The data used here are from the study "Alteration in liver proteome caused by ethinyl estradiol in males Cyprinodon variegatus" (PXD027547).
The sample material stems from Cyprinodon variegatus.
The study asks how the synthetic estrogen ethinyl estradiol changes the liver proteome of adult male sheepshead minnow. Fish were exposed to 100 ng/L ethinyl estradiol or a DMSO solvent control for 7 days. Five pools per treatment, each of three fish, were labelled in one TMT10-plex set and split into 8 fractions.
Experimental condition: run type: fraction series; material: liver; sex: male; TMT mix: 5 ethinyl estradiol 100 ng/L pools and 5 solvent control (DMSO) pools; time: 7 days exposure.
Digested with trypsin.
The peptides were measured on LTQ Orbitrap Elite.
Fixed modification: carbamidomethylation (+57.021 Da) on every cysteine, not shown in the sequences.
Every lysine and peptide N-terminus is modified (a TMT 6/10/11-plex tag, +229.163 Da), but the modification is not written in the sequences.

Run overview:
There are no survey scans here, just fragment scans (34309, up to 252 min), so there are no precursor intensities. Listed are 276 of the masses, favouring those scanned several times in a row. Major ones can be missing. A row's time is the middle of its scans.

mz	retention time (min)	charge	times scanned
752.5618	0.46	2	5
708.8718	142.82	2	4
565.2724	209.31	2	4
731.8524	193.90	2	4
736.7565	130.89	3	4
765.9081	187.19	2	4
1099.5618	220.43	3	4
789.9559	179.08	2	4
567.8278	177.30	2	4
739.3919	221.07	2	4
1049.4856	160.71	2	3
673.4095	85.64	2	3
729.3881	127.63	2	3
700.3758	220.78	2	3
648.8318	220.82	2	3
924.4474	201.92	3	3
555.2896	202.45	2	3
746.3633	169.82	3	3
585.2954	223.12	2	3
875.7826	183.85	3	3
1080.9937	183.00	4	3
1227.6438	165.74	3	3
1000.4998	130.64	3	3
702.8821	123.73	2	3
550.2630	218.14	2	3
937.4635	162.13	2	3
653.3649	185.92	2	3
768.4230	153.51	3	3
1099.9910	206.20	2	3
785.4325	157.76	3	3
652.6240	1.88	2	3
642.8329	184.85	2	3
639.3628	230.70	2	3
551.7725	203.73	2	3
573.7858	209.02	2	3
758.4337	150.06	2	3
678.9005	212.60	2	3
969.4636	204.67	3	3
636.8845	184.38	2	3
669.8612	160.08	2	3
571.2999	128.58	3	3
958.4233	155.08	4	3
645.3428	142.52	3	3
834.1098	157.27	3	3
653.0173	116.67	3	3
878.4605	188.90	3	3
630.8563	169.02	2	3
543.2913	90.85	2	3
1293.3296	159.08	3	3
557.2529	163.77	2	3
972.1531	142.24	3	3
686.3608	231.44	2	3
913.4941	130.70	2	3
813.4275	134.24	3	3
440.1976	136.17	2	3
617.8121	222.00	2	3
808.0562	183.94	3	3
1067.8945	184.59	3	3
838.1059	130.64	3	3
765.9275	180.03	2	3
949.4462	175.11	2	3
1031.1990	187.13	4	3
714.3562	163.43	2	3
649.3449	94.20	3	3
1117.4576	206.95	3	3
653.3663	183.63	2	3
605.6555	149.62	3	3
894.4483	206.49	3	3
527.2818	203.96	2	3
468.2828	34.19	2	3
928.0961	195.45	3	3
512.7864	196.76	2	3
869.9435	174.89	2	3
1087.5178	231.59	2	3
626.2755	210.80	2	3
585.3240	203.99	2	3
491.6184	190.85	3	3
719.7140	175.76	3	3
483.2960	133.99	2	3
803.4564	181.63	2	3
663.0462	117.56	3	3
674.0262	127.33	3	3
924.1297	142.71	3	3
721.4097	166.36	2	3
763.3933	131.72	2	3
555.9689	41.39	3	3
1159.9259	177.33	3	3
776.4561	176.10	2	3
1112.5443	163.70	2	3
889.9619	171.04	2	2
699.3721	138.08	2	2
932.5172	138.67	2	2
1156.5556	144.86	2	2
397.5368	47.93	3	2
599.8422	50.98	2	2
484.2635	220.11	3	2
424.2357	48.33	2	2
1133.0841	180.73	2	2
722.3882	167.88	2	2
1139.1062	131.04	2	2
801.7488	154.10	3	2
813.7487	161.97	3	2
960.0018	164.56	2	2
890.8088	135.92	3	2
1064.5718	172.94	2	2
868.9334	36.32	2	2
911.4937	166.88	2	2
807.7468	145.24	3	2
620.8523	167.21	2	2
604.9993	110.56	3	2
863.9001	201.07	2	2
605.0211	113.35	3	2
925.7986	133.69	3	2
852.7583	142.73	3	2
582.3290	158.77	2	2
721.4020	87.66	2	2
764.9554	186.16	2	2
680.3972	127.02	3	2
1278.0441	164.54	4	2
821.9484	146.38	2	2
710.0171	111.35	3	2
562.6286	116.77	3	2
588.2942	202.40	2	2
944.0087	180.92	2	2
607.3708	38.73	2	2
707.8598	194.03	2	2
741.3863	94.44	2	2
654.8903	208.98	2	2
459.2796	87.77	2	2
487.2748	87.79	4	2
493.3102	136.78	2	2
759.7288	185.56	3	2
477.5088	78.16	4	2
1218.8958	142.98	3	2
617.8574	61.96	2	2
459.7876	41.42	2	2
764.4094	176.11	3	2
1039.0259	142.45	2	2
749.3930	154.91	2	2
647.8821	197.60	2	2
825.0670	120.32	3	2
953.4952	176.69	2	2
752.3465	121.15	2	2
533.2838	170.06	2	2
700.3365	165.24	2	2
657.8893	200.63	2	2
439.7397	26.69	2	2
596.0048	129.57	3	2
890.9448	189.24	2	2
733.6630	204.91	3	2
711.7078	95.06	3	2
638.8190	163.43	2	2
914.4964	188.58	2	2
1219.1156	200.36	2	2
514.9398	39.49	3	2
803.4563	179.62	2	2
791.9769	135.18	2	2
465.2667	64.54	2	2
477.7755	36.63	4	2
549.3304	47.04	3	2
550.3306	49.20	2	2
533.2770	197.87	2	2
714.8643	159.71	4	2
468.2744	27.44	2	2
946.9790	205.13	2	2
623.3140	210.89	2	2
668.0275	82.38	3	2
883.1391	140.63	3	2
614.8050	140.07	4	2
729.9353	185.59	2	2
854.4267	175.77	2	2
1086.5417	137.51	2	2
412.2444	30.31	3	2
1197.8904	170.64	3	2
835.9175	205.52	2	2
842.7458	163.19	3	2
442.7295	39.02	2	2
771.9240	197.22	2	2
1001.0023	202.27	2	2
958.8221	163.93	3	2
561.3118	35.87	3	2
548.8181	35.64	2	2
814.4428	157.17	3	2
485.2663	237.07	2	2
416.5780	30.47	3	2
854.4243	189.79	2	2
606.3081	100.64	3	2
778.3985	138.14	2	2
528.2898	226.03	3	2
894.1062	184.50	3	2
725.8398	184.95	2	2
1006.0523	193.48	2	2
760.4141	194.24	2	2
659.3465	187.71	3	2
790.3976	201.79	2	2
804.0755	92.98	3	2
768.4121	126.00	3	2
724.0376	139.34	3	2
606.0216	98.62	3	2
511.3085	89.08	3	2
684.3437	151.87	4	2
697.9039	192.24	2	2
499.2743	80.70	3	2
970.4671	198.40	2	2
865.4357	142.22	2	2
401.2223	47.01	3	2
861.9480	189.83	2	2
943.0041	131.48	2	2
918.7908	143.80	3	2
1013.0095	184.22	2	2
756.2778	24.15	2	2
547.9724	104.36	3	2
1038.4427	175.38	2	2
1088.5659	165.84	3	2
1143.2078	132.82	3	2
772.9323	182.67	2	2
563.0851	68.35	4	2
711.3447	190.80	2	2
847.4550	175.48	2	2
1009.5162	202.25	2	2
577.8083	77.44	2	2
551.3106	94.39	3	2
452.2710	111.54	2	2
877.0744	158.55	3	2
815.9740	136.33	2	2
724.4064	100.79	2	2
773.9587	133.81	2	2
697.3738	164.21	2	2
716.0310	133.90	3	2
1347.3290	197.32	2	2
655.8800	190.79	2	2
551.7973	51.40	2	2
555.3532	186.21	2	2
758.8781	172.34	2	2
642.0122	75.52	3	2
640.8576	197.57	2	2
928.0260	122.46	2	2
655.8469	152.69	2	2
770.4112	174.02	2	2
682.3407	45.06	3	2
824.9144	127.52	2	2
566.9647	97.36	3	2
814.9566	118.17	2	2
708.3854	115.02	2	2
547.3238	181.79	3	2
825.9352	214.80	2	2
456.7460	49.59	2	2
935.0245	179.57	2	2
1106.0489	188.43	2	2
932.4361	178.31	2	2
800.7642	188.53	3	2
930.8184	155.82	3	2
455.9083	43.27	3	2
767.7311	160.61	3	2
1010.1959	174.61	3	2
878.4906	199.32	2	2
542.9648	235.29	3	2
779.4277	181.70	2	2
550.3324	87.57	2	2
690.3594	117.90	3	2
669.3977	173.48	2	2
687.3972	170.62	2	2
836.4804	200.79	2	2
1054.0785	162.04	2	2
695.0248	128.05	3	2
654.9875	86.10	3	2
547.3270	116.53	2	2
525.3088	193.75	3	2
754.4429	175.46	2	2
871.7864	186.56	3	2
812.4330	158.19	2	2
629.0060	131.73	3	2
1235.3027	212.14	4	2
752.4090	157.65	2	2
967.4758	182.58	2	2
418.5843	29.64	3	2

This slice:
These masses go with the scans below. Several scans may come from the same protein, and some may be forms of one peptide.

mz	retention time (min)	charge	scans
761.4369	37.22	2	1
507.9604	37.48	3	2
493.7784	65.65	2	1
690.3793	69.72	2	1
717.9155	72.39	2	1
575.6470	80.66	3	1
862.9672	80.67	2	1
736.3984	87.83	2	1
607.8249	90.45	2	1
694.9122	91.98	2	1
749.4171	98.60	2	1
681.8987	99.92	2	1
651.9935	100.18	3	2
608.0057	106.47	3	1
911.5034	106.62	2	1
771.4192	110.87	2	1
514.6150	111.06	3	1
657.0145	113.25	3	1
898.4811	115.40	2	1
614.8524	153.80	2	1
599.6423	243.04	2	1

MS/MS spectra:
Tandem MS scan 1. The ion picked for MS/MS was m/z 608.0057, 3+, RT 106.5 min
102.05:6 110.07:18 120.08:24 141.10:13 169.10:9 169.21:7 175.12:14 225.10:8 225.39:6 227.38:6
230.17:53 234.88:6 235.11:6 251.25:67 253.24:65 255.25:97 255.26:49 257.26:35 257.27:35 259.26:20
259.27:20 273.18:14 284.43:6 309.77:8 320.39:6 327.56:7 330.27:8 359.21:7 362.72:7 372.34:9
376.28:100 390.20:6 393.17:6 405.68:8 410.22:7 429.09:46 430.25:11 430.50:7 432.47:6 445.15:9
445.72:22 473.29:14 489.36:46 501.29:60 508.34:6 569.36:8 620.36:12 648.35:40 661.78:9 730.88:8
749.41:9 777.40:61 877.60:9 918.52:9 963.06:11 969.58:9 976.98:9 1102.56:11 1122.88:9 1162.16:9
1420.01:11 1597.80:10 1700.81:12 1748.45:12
Marked peaks: 376.28 -> y(1) +K, 489.36 -> y(2) +I, 359.21 -> b(1) +E, 430.25 -> b(2) +A, 501.29 -> b(3) +A, 648.35 -> b(4) +F, 777.40 -> b(5) +E, 473.29 -> a(3), 620.36 -> a(4), 749.41 -> a(5), 102.05 -> immonium E, 120.08 -> immonium F, 230.17 -> intact tag
Peptide: EAAFEPATDTAIK
Conf.: almost certain

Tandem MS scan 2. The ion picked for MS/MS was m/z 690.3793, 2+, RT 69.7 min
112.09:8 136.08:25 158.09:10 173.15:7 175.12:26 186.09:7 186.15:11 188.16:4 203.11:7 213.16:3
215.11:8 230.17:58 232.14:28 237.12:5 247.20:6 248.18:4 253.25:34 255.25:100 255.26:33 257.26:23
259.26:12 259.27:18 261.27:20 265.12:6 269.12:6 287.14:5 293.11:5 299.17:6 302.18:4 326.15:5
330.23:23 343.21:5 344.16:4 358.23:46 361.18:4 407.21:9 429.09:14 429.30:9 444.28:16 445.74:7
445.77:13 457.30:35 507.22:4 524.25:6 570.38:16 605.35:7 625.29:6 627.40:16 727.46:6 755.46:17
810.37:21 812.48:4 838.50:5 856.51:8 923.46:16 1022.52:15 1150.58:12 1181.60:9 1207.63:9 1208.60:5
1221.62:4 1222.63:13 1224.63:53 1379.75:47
Marked peaks: 175.12 -> y(1) +R, 232.14 -> y(2) +G, 361.18 -> y(3) +E, 524.25 -> y(4) +Y, 625.29 -> y(5) +T, 810.37 -> y(7) +GQ, 923.46 -> y(8) +I, 1022.52 -> y(9) +V, 358.23 -> b(1) +Q, 457.30 -> b(2) +V, 570.38 -> b(3) +I, 627.40 -> b(4) +G, 755.46 -> b(5) +Q, 856.51 -> b(6) +T, 158.09 -> y(1)-NH3, 215.11 -> y(2)-NH3, 344.16 -> y(3)-NH3, 507.22 -> y(4)-NH3, 838.50 -> b(6)-H2O, 330.23 -> a(1), 429.30 -> a(2), 727.46 -> a(5), 1379.75 -> parent, 269.12 -> internal GQT-H2O, 287.14 -> internal GQT, 299.17 -> internal IGQ, 112.09 -> immonium R-NH3, 136.08 -> immonium Y, 230.17 -> intact tag
Peptide: QVIGQTYEGR
Conf.: almost certain

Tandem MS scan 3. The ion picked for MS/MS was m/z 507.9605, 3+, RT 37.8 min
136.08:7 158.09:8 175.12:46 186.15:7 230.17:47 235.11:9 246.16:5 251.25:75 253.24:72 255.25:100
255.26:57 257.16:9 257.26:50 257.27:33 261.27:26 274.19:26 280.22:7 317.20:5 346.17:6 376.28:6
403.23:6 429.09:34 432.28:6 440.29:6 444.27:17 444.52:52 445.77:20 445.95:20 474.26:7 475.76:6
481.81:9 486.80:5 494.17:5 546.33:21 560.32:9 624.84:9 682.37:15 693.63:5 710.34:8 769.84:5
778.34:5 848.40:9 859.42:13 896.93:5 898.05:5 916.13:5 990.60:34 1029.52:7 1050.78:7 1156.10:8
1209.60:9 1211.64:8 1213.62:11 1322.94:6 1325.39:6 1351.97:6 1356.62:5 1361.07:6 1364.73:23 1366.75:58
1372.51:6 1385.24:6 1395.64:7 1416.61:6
Marked peaks: 175.12 -> y(1) +R, 274.19 -> y(2) +V, 403.23 -> y(3) +E, 848.40 -> y(7), 990.60 -> b(5), 560.32 -> b(6)^2 +E, 624.84 -> b(7)^2 +E, 158.09 -> y(1)-NH3, 257.16 -> y(2)-NH3, 486.80 -> b(5)-H2O^2, 230.17 -> intact tag
Peptide: KSSTQEEVR
Conf.: highly likely

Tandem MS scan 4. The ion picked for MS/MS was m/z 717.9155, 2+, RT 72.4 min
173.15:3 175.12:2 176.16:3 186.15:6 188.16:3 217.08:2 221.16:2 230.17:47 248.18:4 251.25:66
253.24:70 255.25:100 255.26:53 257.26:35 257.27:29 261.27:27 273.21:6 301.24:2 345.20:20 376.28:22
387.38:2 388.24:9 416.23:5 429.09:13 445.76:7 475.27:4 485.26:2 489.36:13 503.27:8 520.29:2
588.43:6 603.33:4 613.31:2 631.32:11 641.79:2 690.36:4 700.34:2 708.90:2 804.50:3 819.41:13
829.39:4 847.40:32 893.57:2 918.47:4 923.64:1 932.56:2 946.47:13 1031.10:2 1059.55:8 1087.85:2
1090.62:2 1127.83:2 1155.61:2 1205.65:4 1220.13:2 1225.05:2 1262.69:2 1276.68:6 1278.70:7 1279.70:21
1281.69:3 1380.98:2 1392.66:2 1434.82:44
Marked peaks: 376.28 -> y(1) +K, 489.36 -> y(2) +I, 588.43 -> y(3) +V, 804.50 -> y(5) +SE, 932.56 -> y(6) +Q, 345.20 -> b(1) +D, 416.23 -> b(2) +A, 503.27 -> b(3) +S, 631.32 -> b(4) +Q, 847.40 -> b(6) +SE, 946.47 -> b(7) +V, 1059.55 -> b(8) +I, 485.26 -> b(3)-H2O, 613.31 -> b(4)-H2O, 700.34 -> b(5)-H2O, 829.39 -> b(6)-H2O, 388.24 -> a(2), 475.27 -> a(3), 603.33 -> a(4), 819.41 -> a(6), 918.47 -> a(7), 708.90 -> parent-H2O^2, 1434.82 -> parent, 230.17 -> intact tag
Peptide: DASQSEVIK
Conf.: almost certain

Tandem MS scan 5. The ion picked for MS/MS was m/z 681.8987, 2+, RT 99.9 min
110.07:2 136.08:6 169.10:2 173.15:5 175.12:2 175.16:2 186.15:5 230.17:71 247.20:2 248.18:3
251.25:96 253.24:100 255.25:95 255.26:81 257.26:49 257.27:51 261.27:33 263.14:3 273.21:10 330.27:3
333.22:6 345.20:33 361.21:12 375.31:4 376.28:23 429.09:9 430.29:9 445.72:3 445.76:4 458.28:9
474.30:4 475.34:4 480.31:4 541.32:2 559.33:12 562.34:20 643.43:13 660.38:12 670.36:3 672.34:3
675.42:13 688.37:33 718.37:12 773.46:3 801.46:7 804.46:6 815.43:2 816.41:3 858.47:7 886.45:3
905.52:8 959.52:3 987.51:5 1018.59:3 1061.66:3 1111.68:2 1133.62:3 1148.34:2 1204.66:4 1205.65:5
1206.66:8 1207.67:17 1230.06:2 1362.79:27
Marked peaks: 376.28 -> y(1) +K, 562.34 -> y(3) +GE, 675.42 -> y(4) +I, 804.46 -> y(5) +E, 905.52 -> y(6) +T, 1018.59 -> y(7) +L, 345.20 -> b(1) +D, 458.28 -> b(2) +L, 559.33 -> b(3) +T, 688.37 -> b(4) +E, 801.46 -> b(5) +I, 858.47 -> b(6) +G, 987.51 -> b(7) +E, 541.32 -> b(3)-H2O, 670.36 -> b(4)-H2O, 430.29 -> a(2), 660.38 -> a(4), 773.46 -> a(5), 959.52 -> a(7), 1362.79 -> parent, 230.17 -> intact tag
Peptide: DLTEIGEK
Conf.: almost certain

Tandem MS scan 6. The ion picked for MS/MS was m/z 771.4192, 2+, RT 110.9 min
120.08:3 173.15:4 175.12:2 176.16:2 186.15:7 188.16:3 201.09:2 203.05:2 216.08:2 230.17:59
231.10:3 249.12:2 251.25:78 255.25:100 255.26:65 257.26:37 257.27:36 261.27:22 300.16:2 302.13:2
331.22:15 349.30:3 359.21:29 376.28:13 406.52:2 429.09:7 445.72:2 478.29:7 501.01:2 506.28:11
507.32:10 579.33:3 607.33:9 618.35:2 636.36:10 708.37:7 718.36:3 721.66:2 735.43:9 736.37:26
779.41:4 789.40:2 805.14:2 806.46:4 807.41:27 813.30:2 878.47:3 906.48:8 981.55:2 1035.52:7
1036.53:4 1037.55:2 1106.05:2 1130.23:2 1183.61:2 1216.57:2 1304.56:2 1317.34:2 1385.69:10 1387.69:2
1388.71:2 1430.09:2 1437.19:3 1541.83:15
Marked peaks: 376.28 -> y(1) +K, 507.32 -> y(2) +M, 636.36 -> y(3) +E, 735.43 -> y(4) +V, 806.46 -> y(5) +A, 359.21 -> b(1) +E, 506.28 -> b(2) +F, 607.33 -> b(3) +T, 736.37 -> b(4) +E, 807.41 -> b(5) +A, 906.48 -> b(6) +V, 1035.52 -> b(7) +E, 618.35 -> y(3)-H2O, 718.36 -> b(4)-H2O, 789.40 -> b(5)-H2O, 331.22 -> a(1), 478.29 -> a(2), 579.33 -> a(3), 708.37 -> a(4), 779.41 -> a(5), 1541.83 -> parent, 300.16 -> internal EAV, 302.13 -> internal TEA, 120.08 -> immonium F, 230.17 -> intact tag
Peptide: EFTEAVEMK
Conf.: almost certain

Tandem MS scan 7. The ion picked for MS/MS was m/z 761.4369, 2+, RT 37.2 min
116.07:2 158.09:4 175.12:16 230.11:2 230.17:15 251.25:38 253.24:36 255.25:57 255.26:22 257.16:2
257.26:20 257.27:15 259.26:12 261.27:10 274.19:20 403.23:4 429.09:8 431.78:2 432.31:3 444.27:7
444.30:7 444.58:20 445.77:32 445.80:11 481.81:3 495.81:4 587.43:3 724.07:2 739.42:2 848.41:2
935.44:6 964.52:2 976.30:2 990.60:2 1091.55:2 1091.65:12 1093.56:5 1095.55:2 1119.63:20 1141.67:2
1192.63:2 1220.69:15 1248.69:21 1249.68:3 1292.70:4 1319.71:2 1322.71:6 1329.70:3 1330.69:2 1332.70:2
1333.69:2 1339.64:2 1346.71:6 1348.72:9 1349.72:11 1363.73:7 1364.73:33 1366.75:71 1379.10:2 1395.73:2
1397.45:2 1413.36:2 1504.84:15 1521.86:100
Same neutral mass as scan 3, at another charge. The peaks in common include scan 3's b(5), y(1), y(2), y(3) and y(7).
Marked peaks: 175.12 -> y(1) +R, 274.19 -> y(2) +V, 403.23 -> y(3) +E, 848.41 -> y(7), 935.44 -> y(8) +S, 587.43 -> b(1) +K, 431.78 -> b(4)^2 +SST, 990.60 -> b(5) +Q, 495.81 -> b(5)^2, 1119.63 -> b(6) +E, 1248.69 -> b(7) +E, 158.09 -> y(1)-NH3, 257.16 -> y(2)-NH3, 1091.65 -> a(6), 1220.69 -> a(7), 1521.86 -> parent, 230.17 -> intact tag
Peptide: KSSTQEEVR
Conf.: highly likely

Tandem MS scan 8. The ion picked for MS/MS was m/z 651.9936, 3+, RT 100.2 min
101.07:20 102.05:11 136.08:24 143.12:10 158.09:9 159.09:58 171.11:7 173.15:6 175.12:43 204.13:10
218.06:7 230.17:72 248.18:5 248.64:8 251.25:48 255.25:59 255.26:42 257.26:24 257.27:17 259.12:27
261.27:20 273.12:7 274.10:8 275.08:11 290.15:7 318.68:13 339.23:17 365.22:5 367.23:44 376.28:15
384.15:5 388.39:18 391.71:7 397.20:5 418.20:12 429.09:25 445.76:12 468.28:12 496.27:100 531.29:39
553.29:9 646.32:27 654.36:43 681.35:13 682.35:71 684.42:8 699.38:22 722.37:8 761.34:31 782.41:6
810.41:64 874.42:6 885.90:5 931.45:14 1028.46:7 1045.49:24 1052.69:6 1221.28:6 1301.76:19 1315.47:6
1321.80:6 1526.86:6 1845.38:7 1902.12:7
Marked peaks: 175.12 -> y(1) +R, 290.15 -> y(2) +D, 418.20 -> y(3) +Q, 531.29 -> y(4) +I, 646.32 -> y(5) +D, 761.34 -> y(6) +D, 874.42 -> y(7) +L, 931.45 -> y(8) +G, 1045.49 -> y(9) +N, 367.23 -> b(1) +H, 496.27 -> b(2) +E, 248.64 -> b(2)^2, 682.35 -> b(3) +W, 810.41 -> b(4) +Q, 158.09 -> y(1)-NH3, 273.12 -> y(2)-NH3, 1028.46 -> y(9)-NH3, 397.20 -> b(4)-NH3^2, 339.23 -> a(1), 468.28 -> a(2), 654.36 -> a(3), 782.41 -> a(4), 143.12 -> internal GL-CO, 171.11 -> internal GL, 101.07 -> immonium Q, 102.05 -> immonium E, 159.09 -> immonium W, 230.17 -> intact tag
Peptide: HEWQVNGLDDIQDR
Conf.: almost certain

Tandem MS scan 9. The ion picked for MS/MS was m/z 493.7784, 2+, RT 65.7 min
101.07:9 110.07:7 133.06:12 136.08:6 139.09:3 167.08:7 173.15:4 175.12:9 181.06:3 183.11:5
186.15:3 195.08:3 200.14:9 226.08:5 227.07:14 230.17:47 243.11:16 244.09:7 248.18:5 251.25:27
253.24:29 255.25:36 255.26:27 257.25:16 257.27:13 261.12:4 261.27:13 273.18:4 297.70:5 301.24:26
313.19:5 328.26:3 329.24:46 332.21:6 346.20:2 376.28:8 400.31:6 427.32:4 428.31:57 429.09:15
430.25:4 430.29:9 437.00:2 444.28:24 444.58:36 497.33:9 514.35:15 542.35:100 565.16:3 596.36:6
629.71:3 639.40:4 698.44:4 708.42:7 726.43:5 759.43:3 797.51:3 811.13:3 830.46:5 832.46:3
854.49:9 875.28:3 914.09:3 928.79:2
Marked peaks: 133.06 -> y(1) +N, 261.12 -> y(2) +Q, 329.24 -> b(1) +V, 428.31 -> b(2) +V, 542.35 -> b(3) +N, 639.40 -> b(4) +P, 726.43 -> b(5) +S, 854.49 -> b(6) +Q, 243.11 -> y(2)-H2O, 244.09 -> y(2)-NH3, 708.42 -> b(5)-H2O, 301.24 -> a(1), 400.31 -> a(2), 514.35 -> a(3), 698.44 -> a(5), 101.07 -> immonium Q, 230.17 -> intact tag
Peptide: VVNPSQN
Conf.: almost certain

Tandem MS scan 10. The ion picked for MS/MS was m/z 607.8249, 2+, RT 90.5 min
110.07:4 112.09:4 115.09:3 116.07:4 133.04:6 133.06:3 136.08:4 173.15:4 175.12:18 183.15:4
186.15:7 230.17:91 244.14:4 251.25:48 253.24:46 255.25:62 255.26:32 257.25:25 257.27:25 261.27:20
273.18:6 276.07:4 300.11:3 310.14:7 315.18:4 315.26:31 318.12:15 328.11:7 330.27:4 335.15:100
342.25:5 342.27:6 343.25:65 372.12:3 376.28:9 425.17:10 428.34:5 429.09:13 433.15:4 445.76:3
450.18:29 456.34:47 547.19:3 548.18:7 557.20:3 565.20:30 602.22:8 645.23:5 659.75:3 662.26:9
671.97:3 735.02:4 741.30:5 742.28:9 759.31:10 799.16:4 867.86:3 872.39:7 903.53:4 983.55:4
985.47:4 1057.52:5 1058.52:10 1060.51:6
Marked peaks: 175.12 -> y(1) +R, 335.15 -> y(2) +C, 450.18 -> y(3) +D, 565.20 -> y(4) +N(deam), 662.26 -> y(5) +P, 759.31 -> y(6) +P, 872.39 -> y(7) +L, 343.25 -> b(1) +L, 456.34 -> b(2) +L, 318.12 -> y(2)-NH3, 433.15 -> y(3)-NH3, 547.19 -> y(4)-H2O, 548.18 -> y(4)-NH3, 645.23 -> y(5)-NH3, 741.30 -> y(6)-H2O, 742.28 -> y(6)-NH3, 315.26 -> a(1), 428.34 -> a(2), 276.07 -> internal DC, 310.14 -> internal PPN(deam), 328.11 -> internal PN(deam)D, 425.17 -> internal PPN(deam)D, 112.09 -> immonium R-NH3, 133.04 -> immonium C(cam), 230.17 -> intact tag
Peptide: LLPPN(deam)DCR
Conf.: almost certain

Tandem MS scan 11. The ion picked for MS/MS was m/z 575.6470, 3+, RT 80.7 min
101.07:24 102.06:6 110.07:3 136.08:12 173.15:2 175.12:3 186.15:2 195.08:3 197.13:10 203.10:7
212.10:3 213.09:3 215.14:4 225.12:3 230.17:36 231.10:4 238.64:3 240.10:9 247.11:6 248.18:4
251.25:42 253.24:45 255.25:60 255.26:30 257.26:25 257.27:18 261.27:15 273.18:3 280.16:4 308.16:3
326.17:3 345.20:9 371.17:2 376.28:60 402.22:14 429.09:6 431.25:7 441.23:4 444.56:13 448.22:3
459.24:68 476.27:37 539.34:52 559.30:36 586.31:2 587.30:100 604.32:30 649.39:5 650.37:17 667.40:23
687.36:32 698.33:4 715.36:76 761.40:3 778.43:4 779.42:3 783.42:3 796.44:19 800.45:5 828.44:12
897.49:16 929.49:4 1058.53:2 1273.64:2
Marked peaks: 376.28 -> y(1) +K, 539.34 -> y(2) +Y, 667.40 -> y(3) +Q, 796.44 -> y(4) +E, 897.49 -> y(5) +T, 345.20 -> b(1) +D, 402.22 -> b(2) +G, 459.24 -> b(3) +G, 587.30 -> b(4) +Q, 715.36 -> b(5) +Q, 828.44 -> b(6) +L, 929.49 -> b(7) +T, 1058.53 -> b(8) +E, 649.39 -> y(3)-H2O, 650.37 -> y(3)-NH3, 778.43 -> y(4)-H2O, 779.42 -> y(4)-NH3, 441.23 -> b(3)-H2O, 698.33 -> b(5)-NH3, 431.25 -> a(3), 559.30 -> a(4), 687.36 -> a(5), 800.45 -> a(6), 197.13 -> internal LT-H2O, 203.10 -> internal TE-CO, 213.09 -> internal TE-H2O, 215.14 -> internal LT, 231.10 -> internal TE, 371.17 -> internal GGQQ, 101.07 -> immonium Q, 102.06 -> immonium E, 136.08 -> immonium Y, 230.17 -> intact tag
Peptide: DGGQQLTEQYK
Conf.: almost certain

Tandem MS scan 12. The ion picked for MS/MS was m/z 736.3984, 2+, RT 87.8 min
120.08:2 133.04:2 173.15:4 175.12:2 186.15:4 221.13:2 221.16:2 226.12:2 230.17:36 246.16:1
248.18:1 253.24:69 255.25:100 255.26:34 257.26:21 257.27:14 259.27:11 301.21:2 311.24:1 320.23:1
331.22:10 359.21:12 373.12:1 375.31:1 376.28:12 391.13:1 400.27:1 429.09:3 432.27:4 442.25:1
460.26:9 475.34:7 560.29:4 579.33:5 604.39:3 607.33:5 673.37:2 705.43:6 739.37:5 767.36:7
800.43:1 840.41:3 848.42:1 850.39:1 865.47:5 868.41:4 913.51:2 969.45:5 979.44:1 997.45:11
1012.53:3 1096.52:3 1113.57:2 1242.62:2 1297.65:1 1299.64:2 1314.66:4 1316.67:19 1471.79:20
Marked peaks: 376.28 -> y(1) +K, 475.34 -> y(2) +V, 604.39 -> y(3) +E, 705.43 -> y(4) +T, 865.47 -> y(5) +C, 1012.53 -> y(6) +F, 359.21 -> b(1) +E, 460.26 -> b(2) +T, 607.33 -> b(3) +F, 767.36 -> b(4) +C, 868.41 -> b(5) +T, 997.45 -> b(6) +E, 1096.52 -> b(7) +V, 442.25 -> b(2)-H2O, 850.39 -> b(5)-H2O, 979.44 -> b(6)-H2O, 331.22 -> a(1), 432.27 -> a(2), 579.33 -> a(3), 739.37 -> a(4), 840.41 -> a(5), 969.45 -> a(6), 1471.79 -> parent, 373.12 -> internal CTE-H2O, 391.13 -> internal CTE, 120.08 -> immonium F, 133.04 -> immonium C(cam), 230.17 -> intact tag
Peptide: ETFCTEVK
Conf.: almost certain
Likely interfering peptide: SQDLPQLSEAR [z=2] - 175.12 -> y(1), 246.16 -> y(2), 560.29 -> b(3), 673.37 -> b(4), 800.43 -> y(7), 913.51 -> y(8)

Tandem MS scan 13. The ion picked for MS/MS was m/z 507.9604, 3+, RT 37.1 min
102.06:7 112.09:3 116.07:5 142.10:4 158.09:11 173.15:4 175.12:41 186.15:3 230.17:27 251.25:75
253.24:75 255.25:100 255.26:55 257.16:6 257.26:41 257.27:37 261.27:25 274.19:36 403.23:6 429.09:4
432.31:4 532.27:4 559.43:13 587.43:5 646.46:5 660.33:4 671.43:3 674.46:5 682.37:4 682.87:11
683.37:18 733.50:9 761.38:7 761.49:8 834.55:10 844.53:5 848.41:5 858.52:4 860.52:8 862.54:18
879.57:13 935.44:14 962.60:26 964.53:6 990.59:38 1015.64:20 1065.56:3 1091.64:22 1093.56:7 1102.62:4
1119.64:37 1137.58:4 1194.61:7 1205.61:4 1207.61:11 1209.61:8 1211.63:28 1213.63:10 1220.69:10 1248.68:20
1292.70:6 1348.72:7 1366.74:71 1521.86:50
Same neutral mass as scan 7, at another charge and at about the same time. The peaks in common include scan 7's b(5), b(6), b(7), y(1), y(2), y(3), y(7) and y(8).
Marked peaks: 175.12 -> y(1) +R, 274.19 -> y(2) +V, 403.23 -> y(3) +E, 532.27 -> y(4) +E, 660.33 -> y(5) +Q, 761.38 -> y(6) +T, 848.41 -> y(7) +S, 935.44 -> y(8) +S, 587.43 -> b(1) +K, 674.46 -> b(2) +S, 761.49 -> b(3) +S, 862.54 -> b(4) +T, 990.59 -> b(5) +Q, 1119.64 -> b(6) +E, 1248.68 -> b(7) +E, 158.09 -> y(1)-NH3, 257.16 -> y(2)-NH3, 844.53 -> b(4)-H2O, 1102.62 -> b(6)-NH3, 559.43 -> a(1), 646.46 -> a(2), 733.50 -> a(3), 834.55 -> a(4), 962.60 -> a(5), 1091.64 -> a(6), 1220.69 -> a(7), 1521.86 -> parent, 102.06 -> immonium E, 112.09 -> immonium R-NH3, 230.17 -> intact tag
Peptide: KSSTQEEVR
Conf.: almost certain

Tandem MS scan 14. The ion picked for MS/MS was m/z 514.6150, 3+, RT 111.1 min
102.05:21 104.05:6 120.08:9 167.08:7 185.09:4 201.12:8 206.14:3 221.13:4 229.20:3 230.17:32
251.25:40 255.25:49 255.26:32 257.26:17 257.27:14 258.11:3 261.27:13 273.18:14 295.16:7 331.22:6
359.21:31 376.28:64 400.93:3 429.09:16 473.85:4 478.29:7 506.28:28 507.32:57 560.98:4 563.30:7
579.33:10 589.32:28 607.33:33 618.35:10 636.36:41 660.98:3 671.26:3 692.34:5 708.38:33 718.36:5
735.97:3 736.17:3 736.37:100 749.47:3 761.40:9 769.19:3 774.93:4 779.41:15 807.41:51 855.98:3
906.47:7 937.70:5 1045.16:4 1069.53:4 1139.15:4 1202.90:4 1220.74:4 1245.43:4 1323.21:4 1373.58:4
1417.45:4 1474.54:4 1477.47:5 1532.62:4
Same neutral mass as scan 6, at another charge and at about the same time. The peaks in common include that scan's b(2), b(3), b(4), b(5), b(6), y(1), y(2) and y(3).
Marked peaks: 376.28 -> y(1) +K, 507.32 -> y(2) +M, 636.36 -> y(3) +E, 359.21 -> b(1) +E, 506.28 -> b(2) +F, 607.33 -> b(3) +T, 736.37 -> b(4) +E, 807.41 -> b(5) +A, 906.47 -> b(6) +V, 618.35 -> y(3)-H2O, 589.32 -> b(3)-H2O, 718.36 -> b(4)-H2O, 331.22 -> a(1), 478.29 -> a(2), 579.33 -> a(3), 708.38 -> a(4), 779.41 -> a(5), 102.05 -> immonium E, 104.05 -> immonium M, 120.08 -> immonium F, 230.17 -> intact tag
Peptide: EFTEAVEMK
Conf.: almost certain

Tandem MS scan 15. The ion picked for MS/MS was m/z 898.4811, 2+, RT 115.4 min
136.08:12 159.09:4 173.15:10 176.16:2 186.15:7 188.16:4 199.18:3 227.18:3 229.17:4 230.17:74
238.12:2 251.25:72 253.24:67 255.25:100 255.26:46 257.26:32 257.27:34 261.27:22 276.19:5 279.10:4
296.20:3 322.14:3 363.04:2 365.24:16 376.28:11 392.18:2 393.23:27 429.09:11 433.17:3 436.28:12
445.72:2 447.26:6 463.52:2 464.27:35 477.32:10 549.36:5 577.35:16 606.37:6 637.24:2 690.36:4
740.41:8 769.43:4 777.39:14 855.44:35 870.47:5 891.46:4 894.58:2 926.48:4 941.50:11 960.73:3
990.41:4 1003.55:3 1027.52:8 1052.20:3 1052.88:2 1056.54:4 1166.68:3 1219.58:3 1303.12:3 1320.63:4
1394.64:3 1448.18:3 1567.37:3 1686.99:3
Marked peaks: 376.28 -> y(1) +K, 477.32 -> y(2) +T, 606.37 -> y(3) +E, 769.43 -> y(4) +Y, 870.47 -> y(5) +T, 941.50 -> y(6) +A, 1056.54 -> y(7) +D, 1219.58 -> y(8) +Y, 393.23 -> b(1) +Y, 464.27 -> b(2) +A, 577.35 -> b(3) +L, 740.41 -> b(4) +Y, 855.44 -> b(5) +D, 926.48 -> b(6) +A, 1027.52 -> b(7) +T, 365.24 -> a(1), 436.28 -> a(2), 549.36 -> a(3), 392.18 -> internal LYD, 136.08 -> immonium Y, 230.17 -> intact tag
Peptide: YALYDATYETK
Conf.: almost certain

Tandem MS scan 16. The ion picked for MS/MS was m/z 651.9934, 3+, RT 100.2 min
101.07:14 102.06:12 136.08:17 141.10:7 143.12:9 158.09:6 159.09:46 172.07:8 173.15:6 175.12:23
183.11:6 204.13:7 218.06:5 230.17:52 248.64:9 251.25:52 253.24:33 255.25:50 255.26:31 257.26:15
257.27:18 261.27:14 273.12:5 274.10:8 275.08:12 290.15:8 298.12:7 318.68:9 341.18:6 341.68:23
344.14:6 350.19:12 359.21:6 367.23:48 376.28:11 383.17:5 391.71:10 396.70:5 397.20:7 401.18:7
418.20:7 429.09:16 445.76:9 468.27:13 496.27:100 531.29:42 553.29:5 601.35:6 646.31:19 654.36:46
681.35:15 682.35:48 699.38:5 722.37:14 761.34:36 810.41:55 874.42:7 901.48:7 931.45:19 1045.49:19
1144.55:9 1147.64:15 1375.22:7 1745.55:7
Same precursor as scan 8 and at about the same time. Recurring here: scan 8's y(2), y(3), y(4), y(5), y(6), y(7), y(8) and y(9).
Marked peaks: 175.12 -> y(1) +R, 290.15 -> y(2) +D, 418.20 -> y(3) +Q, 531.29 -> y(4) +I, 646.31 -> y(5) +D, 761.34 -> y(6) +D, 874.42 -> y(7) +L, 931.45 -> y(8) +G, 1045.49 -> y(9) +N, 1144.55 -> y(10) +V, 367.23 -> b(1) +H, 496.27 -> b(2) +E, 248.64 -> b(2)^2, 682.35 -> b(3) +W, 341.68 -> b(3)^2, 810.41 -> b(4) +Q, 158.09 -> y(1)-NH3, 273.12 -> y(2)-NH3, 401.18 -> y(3)-NH3, 396.70 -> b(4)-H2O^2, 397.20 -> b(4)-NH3^2, 468.27 -> a(2), 654.36 -> a(3), 172.07 -> internal NG, 344.14 -> internal LDD, 101.07 -> immonium Q, 102.06 -> immonium E, 159.09 -> immonium W, 230.17 -> intact tag
Peptide: HEWQVNGLDDIQDR
Conf.: almost certain

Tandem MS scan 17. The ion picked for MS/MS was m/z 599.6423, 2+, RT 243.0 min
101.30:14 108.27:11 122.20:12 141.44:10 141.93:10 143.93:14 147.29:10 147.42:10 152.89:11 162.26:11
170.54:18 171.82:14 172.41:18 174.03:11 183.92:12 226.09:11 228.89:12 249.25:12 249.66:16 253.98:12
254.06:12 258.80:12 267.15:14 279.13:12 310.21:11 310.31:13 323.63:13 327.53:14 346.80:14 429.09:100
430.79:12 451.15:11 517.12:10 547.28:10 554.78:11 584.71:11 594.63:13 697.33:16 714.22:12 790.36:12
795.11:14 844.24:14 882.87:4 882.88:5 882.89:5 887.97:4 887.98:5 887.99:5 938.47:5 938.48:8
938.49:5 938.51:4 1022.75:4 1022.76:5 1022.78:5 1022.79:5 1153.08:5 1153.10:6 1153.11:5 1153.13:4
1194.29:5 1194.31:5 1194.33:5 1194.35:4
Marked peaks: no assignments
Peptide: unknown

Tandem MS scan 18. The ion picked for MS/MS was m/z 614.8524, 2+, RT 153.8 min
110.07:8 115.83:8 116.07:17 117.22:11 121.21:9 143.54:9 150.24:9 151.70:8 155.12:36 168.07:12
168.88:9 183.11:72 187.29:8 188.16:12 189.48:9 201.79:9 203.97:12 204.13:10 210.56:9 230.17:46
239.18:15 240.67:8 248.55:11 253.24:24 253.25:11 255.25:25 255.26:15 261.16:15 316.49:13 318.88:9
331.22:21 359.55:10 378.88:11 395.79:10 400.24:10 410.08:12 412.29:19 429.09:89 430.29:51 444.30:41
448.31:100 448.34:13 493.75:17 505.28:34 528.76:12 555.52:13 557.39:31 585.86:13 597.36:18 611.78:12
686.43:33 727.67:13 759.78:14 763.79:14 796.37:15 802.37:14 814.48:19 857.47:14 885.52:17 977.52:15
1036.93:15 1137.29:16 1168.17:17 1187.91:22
Marked peaks: 116.07 -> y(1) +P, 331.22 -> b(1) +T, 444.30 -> b(2) +L, 557.39 -> b(3) +L, 686.43 -> b(4) +E, 814.48 -> b(5) +Q, 230.17 -> intact tag
Peptide: TLLEQLDAP
Conf.: highly likely

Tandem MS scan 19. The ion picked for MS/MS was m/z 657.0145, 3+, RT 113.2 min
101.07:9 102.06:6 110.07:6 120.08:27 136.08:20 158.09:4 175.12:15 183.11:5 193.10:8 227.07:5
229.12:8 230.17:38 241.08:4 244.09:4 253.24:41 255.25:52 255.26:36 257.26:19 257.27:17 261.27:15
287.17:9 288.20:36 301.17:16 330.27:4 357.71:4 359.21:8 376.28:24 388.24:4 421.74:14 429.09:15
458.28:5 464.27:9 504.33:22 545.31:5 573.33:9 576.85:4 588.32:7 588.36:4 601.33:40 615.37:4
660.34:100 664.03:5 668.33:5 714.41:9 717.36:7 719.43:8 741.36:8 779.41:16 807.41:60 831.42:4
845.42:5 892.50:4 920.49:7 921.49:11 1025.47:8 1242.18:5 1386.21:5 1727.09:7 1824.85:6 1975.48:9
Marked peaks: 376.28 -> y(1) +K, 504.33 -> y(2) +Q, 719.43 -> y(4) +SQ, 921.49 -> y(6) +DS, 359.21 -> b(1) +E, 458.28 -> b(2) +V, 545.31 -> b(3) +S, 660.34 -> b(4) +D, 807.41 -> b(5) +F, 920.49 -> b(6) +I, 615.37 -> y(3)-NH3, 779.41 -> a(5), 892.50 -> a(6), 101.07 -> immonium Q, 102.06 -> immonium E, 120.08 -> immonium F, 230.17 -> intact tag
Peptide: EVSDFIQDSSQQK
Conf.: almost certain

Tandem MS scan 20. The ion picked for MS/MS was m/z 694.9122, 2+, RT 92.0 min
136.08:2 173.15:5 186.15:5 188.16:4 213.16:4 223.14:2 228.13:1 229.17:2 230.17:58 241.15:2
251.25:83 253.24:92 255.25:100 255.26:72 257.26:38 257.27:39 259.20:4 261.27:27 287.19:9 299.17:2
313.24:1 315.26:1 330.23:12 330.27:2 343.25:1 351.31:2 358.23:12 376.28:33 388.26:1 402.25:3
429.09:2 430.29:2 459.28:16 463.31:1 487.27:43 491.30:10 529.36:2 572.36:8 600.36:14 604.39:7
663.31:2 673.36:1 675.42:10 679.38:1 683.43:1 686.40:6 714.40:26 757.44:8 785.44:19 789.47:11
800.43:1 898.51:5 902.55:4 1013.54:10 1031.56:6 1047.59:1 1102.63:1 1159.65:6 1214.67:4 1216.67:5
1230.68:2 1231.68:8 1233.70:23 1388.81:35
Marked peaks: 376.28 -> y(1) +K, 491.30 -> y(2) +D, 604.39 -> y(3) +L, 675.42 -> y(4) +A, 789.47 -> y(5) +N, 902.55 -> y(6) +I, 1102.63 -> y(8) +AE, 287.19 -> b(1) +G, 358.23 -> b(2) +A, 487.27 -> b(3) +E, 600.36 -> b(4) +I, 714.40 -> b(5) +N, 785.44 -> b(6) +A, 898.51 -> b(7) +L, 1013.54 -> b(8) +D, 259.20 -> a(1), 330.23 -> a(2), 459.28 -> a(3), 572.36 -> a(4), 757.44 -> a(6), 686.40 -> parent-NH3^2, 1388.81 -> parent, 299.17 -> internal INA, 230.17 -> intact tag
Peptide: GAEINALDK
Conf.: almost certain

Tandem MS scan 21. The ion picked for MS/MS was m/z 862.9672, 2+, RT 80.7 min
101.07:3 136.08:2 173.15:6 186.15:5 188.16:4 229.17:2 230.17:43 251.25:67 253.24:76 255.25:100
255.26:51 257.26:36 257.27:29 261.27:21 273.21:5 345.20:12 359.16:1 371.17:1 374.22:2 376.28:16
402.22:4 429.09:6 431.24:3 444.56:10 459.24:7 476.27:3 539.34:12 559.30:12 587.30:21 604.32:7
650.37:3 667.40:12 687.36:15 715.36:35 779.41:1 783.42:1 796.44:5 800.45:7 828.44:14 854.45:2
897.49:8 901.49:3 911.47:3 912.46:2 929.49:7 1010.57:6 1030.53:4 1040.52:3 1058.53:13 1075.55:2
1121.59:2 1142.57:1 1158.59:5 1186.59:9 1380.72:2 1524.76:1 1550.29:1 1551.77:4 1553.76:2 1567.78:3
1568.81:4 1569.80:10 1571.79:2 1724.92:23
The same neutral mass as scan 11, at another charge and at about the same time. Recurring here: that scan's b(6), b(7), b(8), y(1), y(2), y(3), y(4) and y(5).
Marked peaks: 376.28 -> y(1) +K, 539.34 -> y(2) +Y, 667.40 -> y(3) +Q, 796.44 -> y(4) +E, 897.49 -> y(5) +T, 1010.57 -> y(6) +L, 1380.72 -> y(10), 345.20 -> b(1) +D, 402.22 -> b(2) +G, 459.24 -> b(3) +G, 587.30 -> b(4) +Q, 715.36 -> b(5) +Q, 828.44 -> b(6) +L, 929.49 -> b(7) +T, 1058.53 -> b(8) +E, 1186.59 -> b(9) +Q, 650.37 -> y(3)-NH3, 779.41 -> y(4)-NH3, 1121.59 -> y(7)-NH3, 911.47 -> b(7)-H2O, 912.46 -> b(7)-NH3, 1040.52 -> b(8)-H2O, 374.22 -> a(2), 431.24 -> a(3), 559.30 -> a(4), 687.36 -> a(5), 800.45 -> a(6), 901.49 -> a(7), 1030.53 -> a(8), 1158.59 -> a(9), 854.45 -> parent-NH3^2, 1724.92 -> parent, 359.16 -> internal TEQ, 371.17 -> internal GGQQ, 101.07 -> immonium Q, 136.08 -> immonium Y, 230.17 -> intact tag
Peptide: DGGQQLTEQYK
Conf.: almost certain

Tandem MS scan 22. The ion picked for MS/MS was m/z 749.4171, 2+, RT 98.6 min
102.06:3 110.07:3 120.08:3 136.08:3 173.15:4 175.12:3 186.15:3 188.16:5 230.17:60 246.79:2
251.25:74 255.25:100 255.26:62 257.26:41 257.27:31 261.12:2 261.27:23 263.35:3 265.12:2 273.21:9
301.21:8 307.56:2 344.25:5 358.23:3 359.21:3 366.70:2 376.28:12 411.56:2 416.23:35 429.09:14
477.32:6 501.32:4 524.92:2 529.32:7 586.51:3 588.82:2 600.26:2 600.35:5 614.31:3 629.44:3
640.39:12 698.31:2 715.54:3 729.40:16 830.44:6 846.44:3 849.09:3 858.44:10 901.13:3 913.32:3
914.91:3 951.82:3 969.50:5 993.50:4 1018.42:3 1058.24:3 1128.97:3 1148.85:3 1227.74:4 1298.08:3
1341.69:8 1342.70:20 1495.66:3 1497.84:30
Marked peaks: 376.28 -> y(1) +K, 477.32 -> y(2) +T, 640.39 -> y(3) +Y, 969.50 -> y(6) +AEE, 301.21 -> b(1) +A, 416.23 -> b(2) +D, 529.32 -> b(3) +L, 600.35 -> b(4) +A, 729.40 -> b(5) +E, 858.44 -> b(6) +E, 273.21 -> a(1), 501.32 -> a(3), 830.44 -> a(6), 102.06 -> immonium E, 136.08 -> immonium Y, 230.17 -> intact tag
Peptide: ADLAEEYTK
Conf.: almost certain

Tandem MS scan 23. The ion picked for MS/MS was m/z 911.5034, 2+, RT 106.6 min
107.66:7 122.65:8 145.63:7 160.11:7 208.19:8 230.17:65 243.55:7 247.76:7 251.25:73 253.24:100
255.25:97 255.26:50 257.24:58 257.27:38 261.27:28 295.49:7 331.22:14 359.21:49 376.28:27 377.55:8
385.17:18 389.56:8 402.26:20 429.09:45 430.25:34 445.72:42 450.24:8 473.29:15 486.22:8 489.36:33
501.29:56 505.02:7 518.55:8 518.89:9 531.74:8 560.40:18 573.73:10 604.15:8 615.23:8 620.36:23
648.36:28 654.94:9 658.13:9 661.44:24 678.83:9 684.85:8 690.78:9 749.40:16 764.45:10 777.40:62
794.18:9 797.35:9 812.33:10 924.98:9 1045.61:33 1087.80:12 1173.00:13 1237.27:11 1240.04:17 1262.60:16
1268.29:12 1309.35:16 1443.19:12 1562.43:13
The same neutral mass as scan 1, in a different charge state and at about the same time. Recurring here: that scan's b(1), b(2), b(3), b(4), b(5), y(1) and y(2).
Marked peaks: 376.28 -> y(1) +K, 489.36 -> y(2) +I, 560.40 -> y(3) +A, 661.44 -> y(4) +T, 1045.61 -> y(8), 359.21 -> b(1) +E, 430.25 -> b(2) +A, 501.29 -> b(3) +A, 648.36 -> b(4) +F, 777.40 -> b(5) +E, 1262.60 -> b(10), 331.22 -> a(1), 402.26 -> a(2), 473.29 -> a(3), 620.36 -> a(4), 749.40 -> a(5), 385.17 -> internal PATD, 486.22 -> internal PATDT, 230.17 -> intact tag
Peptide: EAAFEPATDTAIK
Conf.: almost certain

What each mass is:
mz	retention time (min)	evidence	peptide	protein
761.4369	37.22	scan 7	KSSTQEEVR	Cofilin 2 (muscle) (A0A3Q2CLJ7)
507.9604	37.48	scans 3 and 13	KSSTQEEVR	Cofilin 2 (muscle) (A0A3Q2CLJ7)
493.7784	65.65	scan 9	VVNPSQN	Serpin peptidase inhibitor, clade D (heparin cofactor), member 1 (A0A3Q2EFC6)
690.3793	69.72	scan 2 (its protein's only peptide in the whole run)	QVIGQTYEGR	Carboxypeptidase B (A0A3Q2G073) (rests on one peptide)
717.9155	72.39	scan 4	DASQSEVIK	Myotrophin (A0A3Q2C6S6)
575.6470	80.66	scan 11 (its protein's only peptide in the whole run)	DGGQQLTEQYK	Maleylacetoacetate isomerase (A0A3Q2EJS9) (rests on one peptide)
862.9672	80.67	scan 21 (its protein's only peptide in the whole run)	DGGQQLTEQYK	Maleylacetoacetate isomerase (A0A3Q2EJS9) (rests on one peptide)
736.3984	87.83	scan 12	ETFCTEVK	Serpin peptidase inhibitor, clade D (heparin cofactor), member 1 (A0A3Q2EFC6)
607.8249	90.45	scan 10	LLPPN(deam)DCR	Cofilin 2 (muscle) (A0A3Q2CLJ7)
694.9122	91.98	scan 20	GAEINALDK	Myotrophin (A0A3Q2C6S6)
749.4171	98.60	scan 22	ADLAEEYTK	a variant or close relative of E2 ubiquitin-conjugating enzyme (A0A3Q2ECQ2)
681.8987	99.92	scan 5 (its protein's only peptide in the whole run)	DLTEIGEK	Canalicular multispecific organic anion transporter 1-like (A0A3Q2CA09) (rests on one peptide)
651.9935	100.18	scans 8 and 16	HEWQVNGLDDIQDR	Cofilin 2 (muscle) (A0A3Q2CLJ7)
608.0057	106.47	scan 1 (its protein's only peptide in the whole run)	EAAFEPATDTAIK	Growth hormone inducible transmembrane protein (A0A3Q2FLR5) (rests on one peptide)
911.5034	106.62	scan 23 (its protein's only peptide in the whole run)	EAAFEPATDTAIK	Growth hormone inducible transmembrane protein (A0A3Q2FLR5) (rests on one peptide)
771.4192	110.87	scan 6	EFTEAVEMK	Prohibitin (A0A3Q2CWN5)
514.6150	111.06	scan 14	EFTEAVEMK	Prohibitin (A0A3Q2CWN5)
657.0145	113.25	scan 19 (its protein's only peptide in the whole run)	EVSDFIQDSSQQK	Sperm-associated antigen 7 homolog (A0A3Q2C628) (rests on one peptide)
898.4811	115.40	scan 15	YALYDATYETK	Cofilin 2 (muscle) (A0A3Q2CLJ7)
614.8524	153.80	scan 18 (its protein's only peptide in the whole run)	TLLEQLDAP	Pre-mRNA-processing factor 40 homolog A (A0A3Q2CDR4) (rests on one peptide)
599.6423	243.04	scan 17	unlabelled	-

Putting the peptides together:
- Scans 3, 7, 8, 10, 13, 15 and 16: 4 peptides of Cofilin 2 (muscle) (A0A3Q2CLJ7). These scans cover residues 22-30, 74-92 and 133-146 of its 166 residues.
- Scans 4 and 20: 2 peptides of Myotrophin (A0A3Q2C6S6). These scans cover residues 61-69 and 109-117 of its 120 residues.
- Scans 9 and 12: 2 peptides of Serpin peptidase inhibitor, clade D (heparin cofactor), member 1 (A0A3Q2EFC6). These scans cover residues 240-247 and 499-505 of its 505 residues.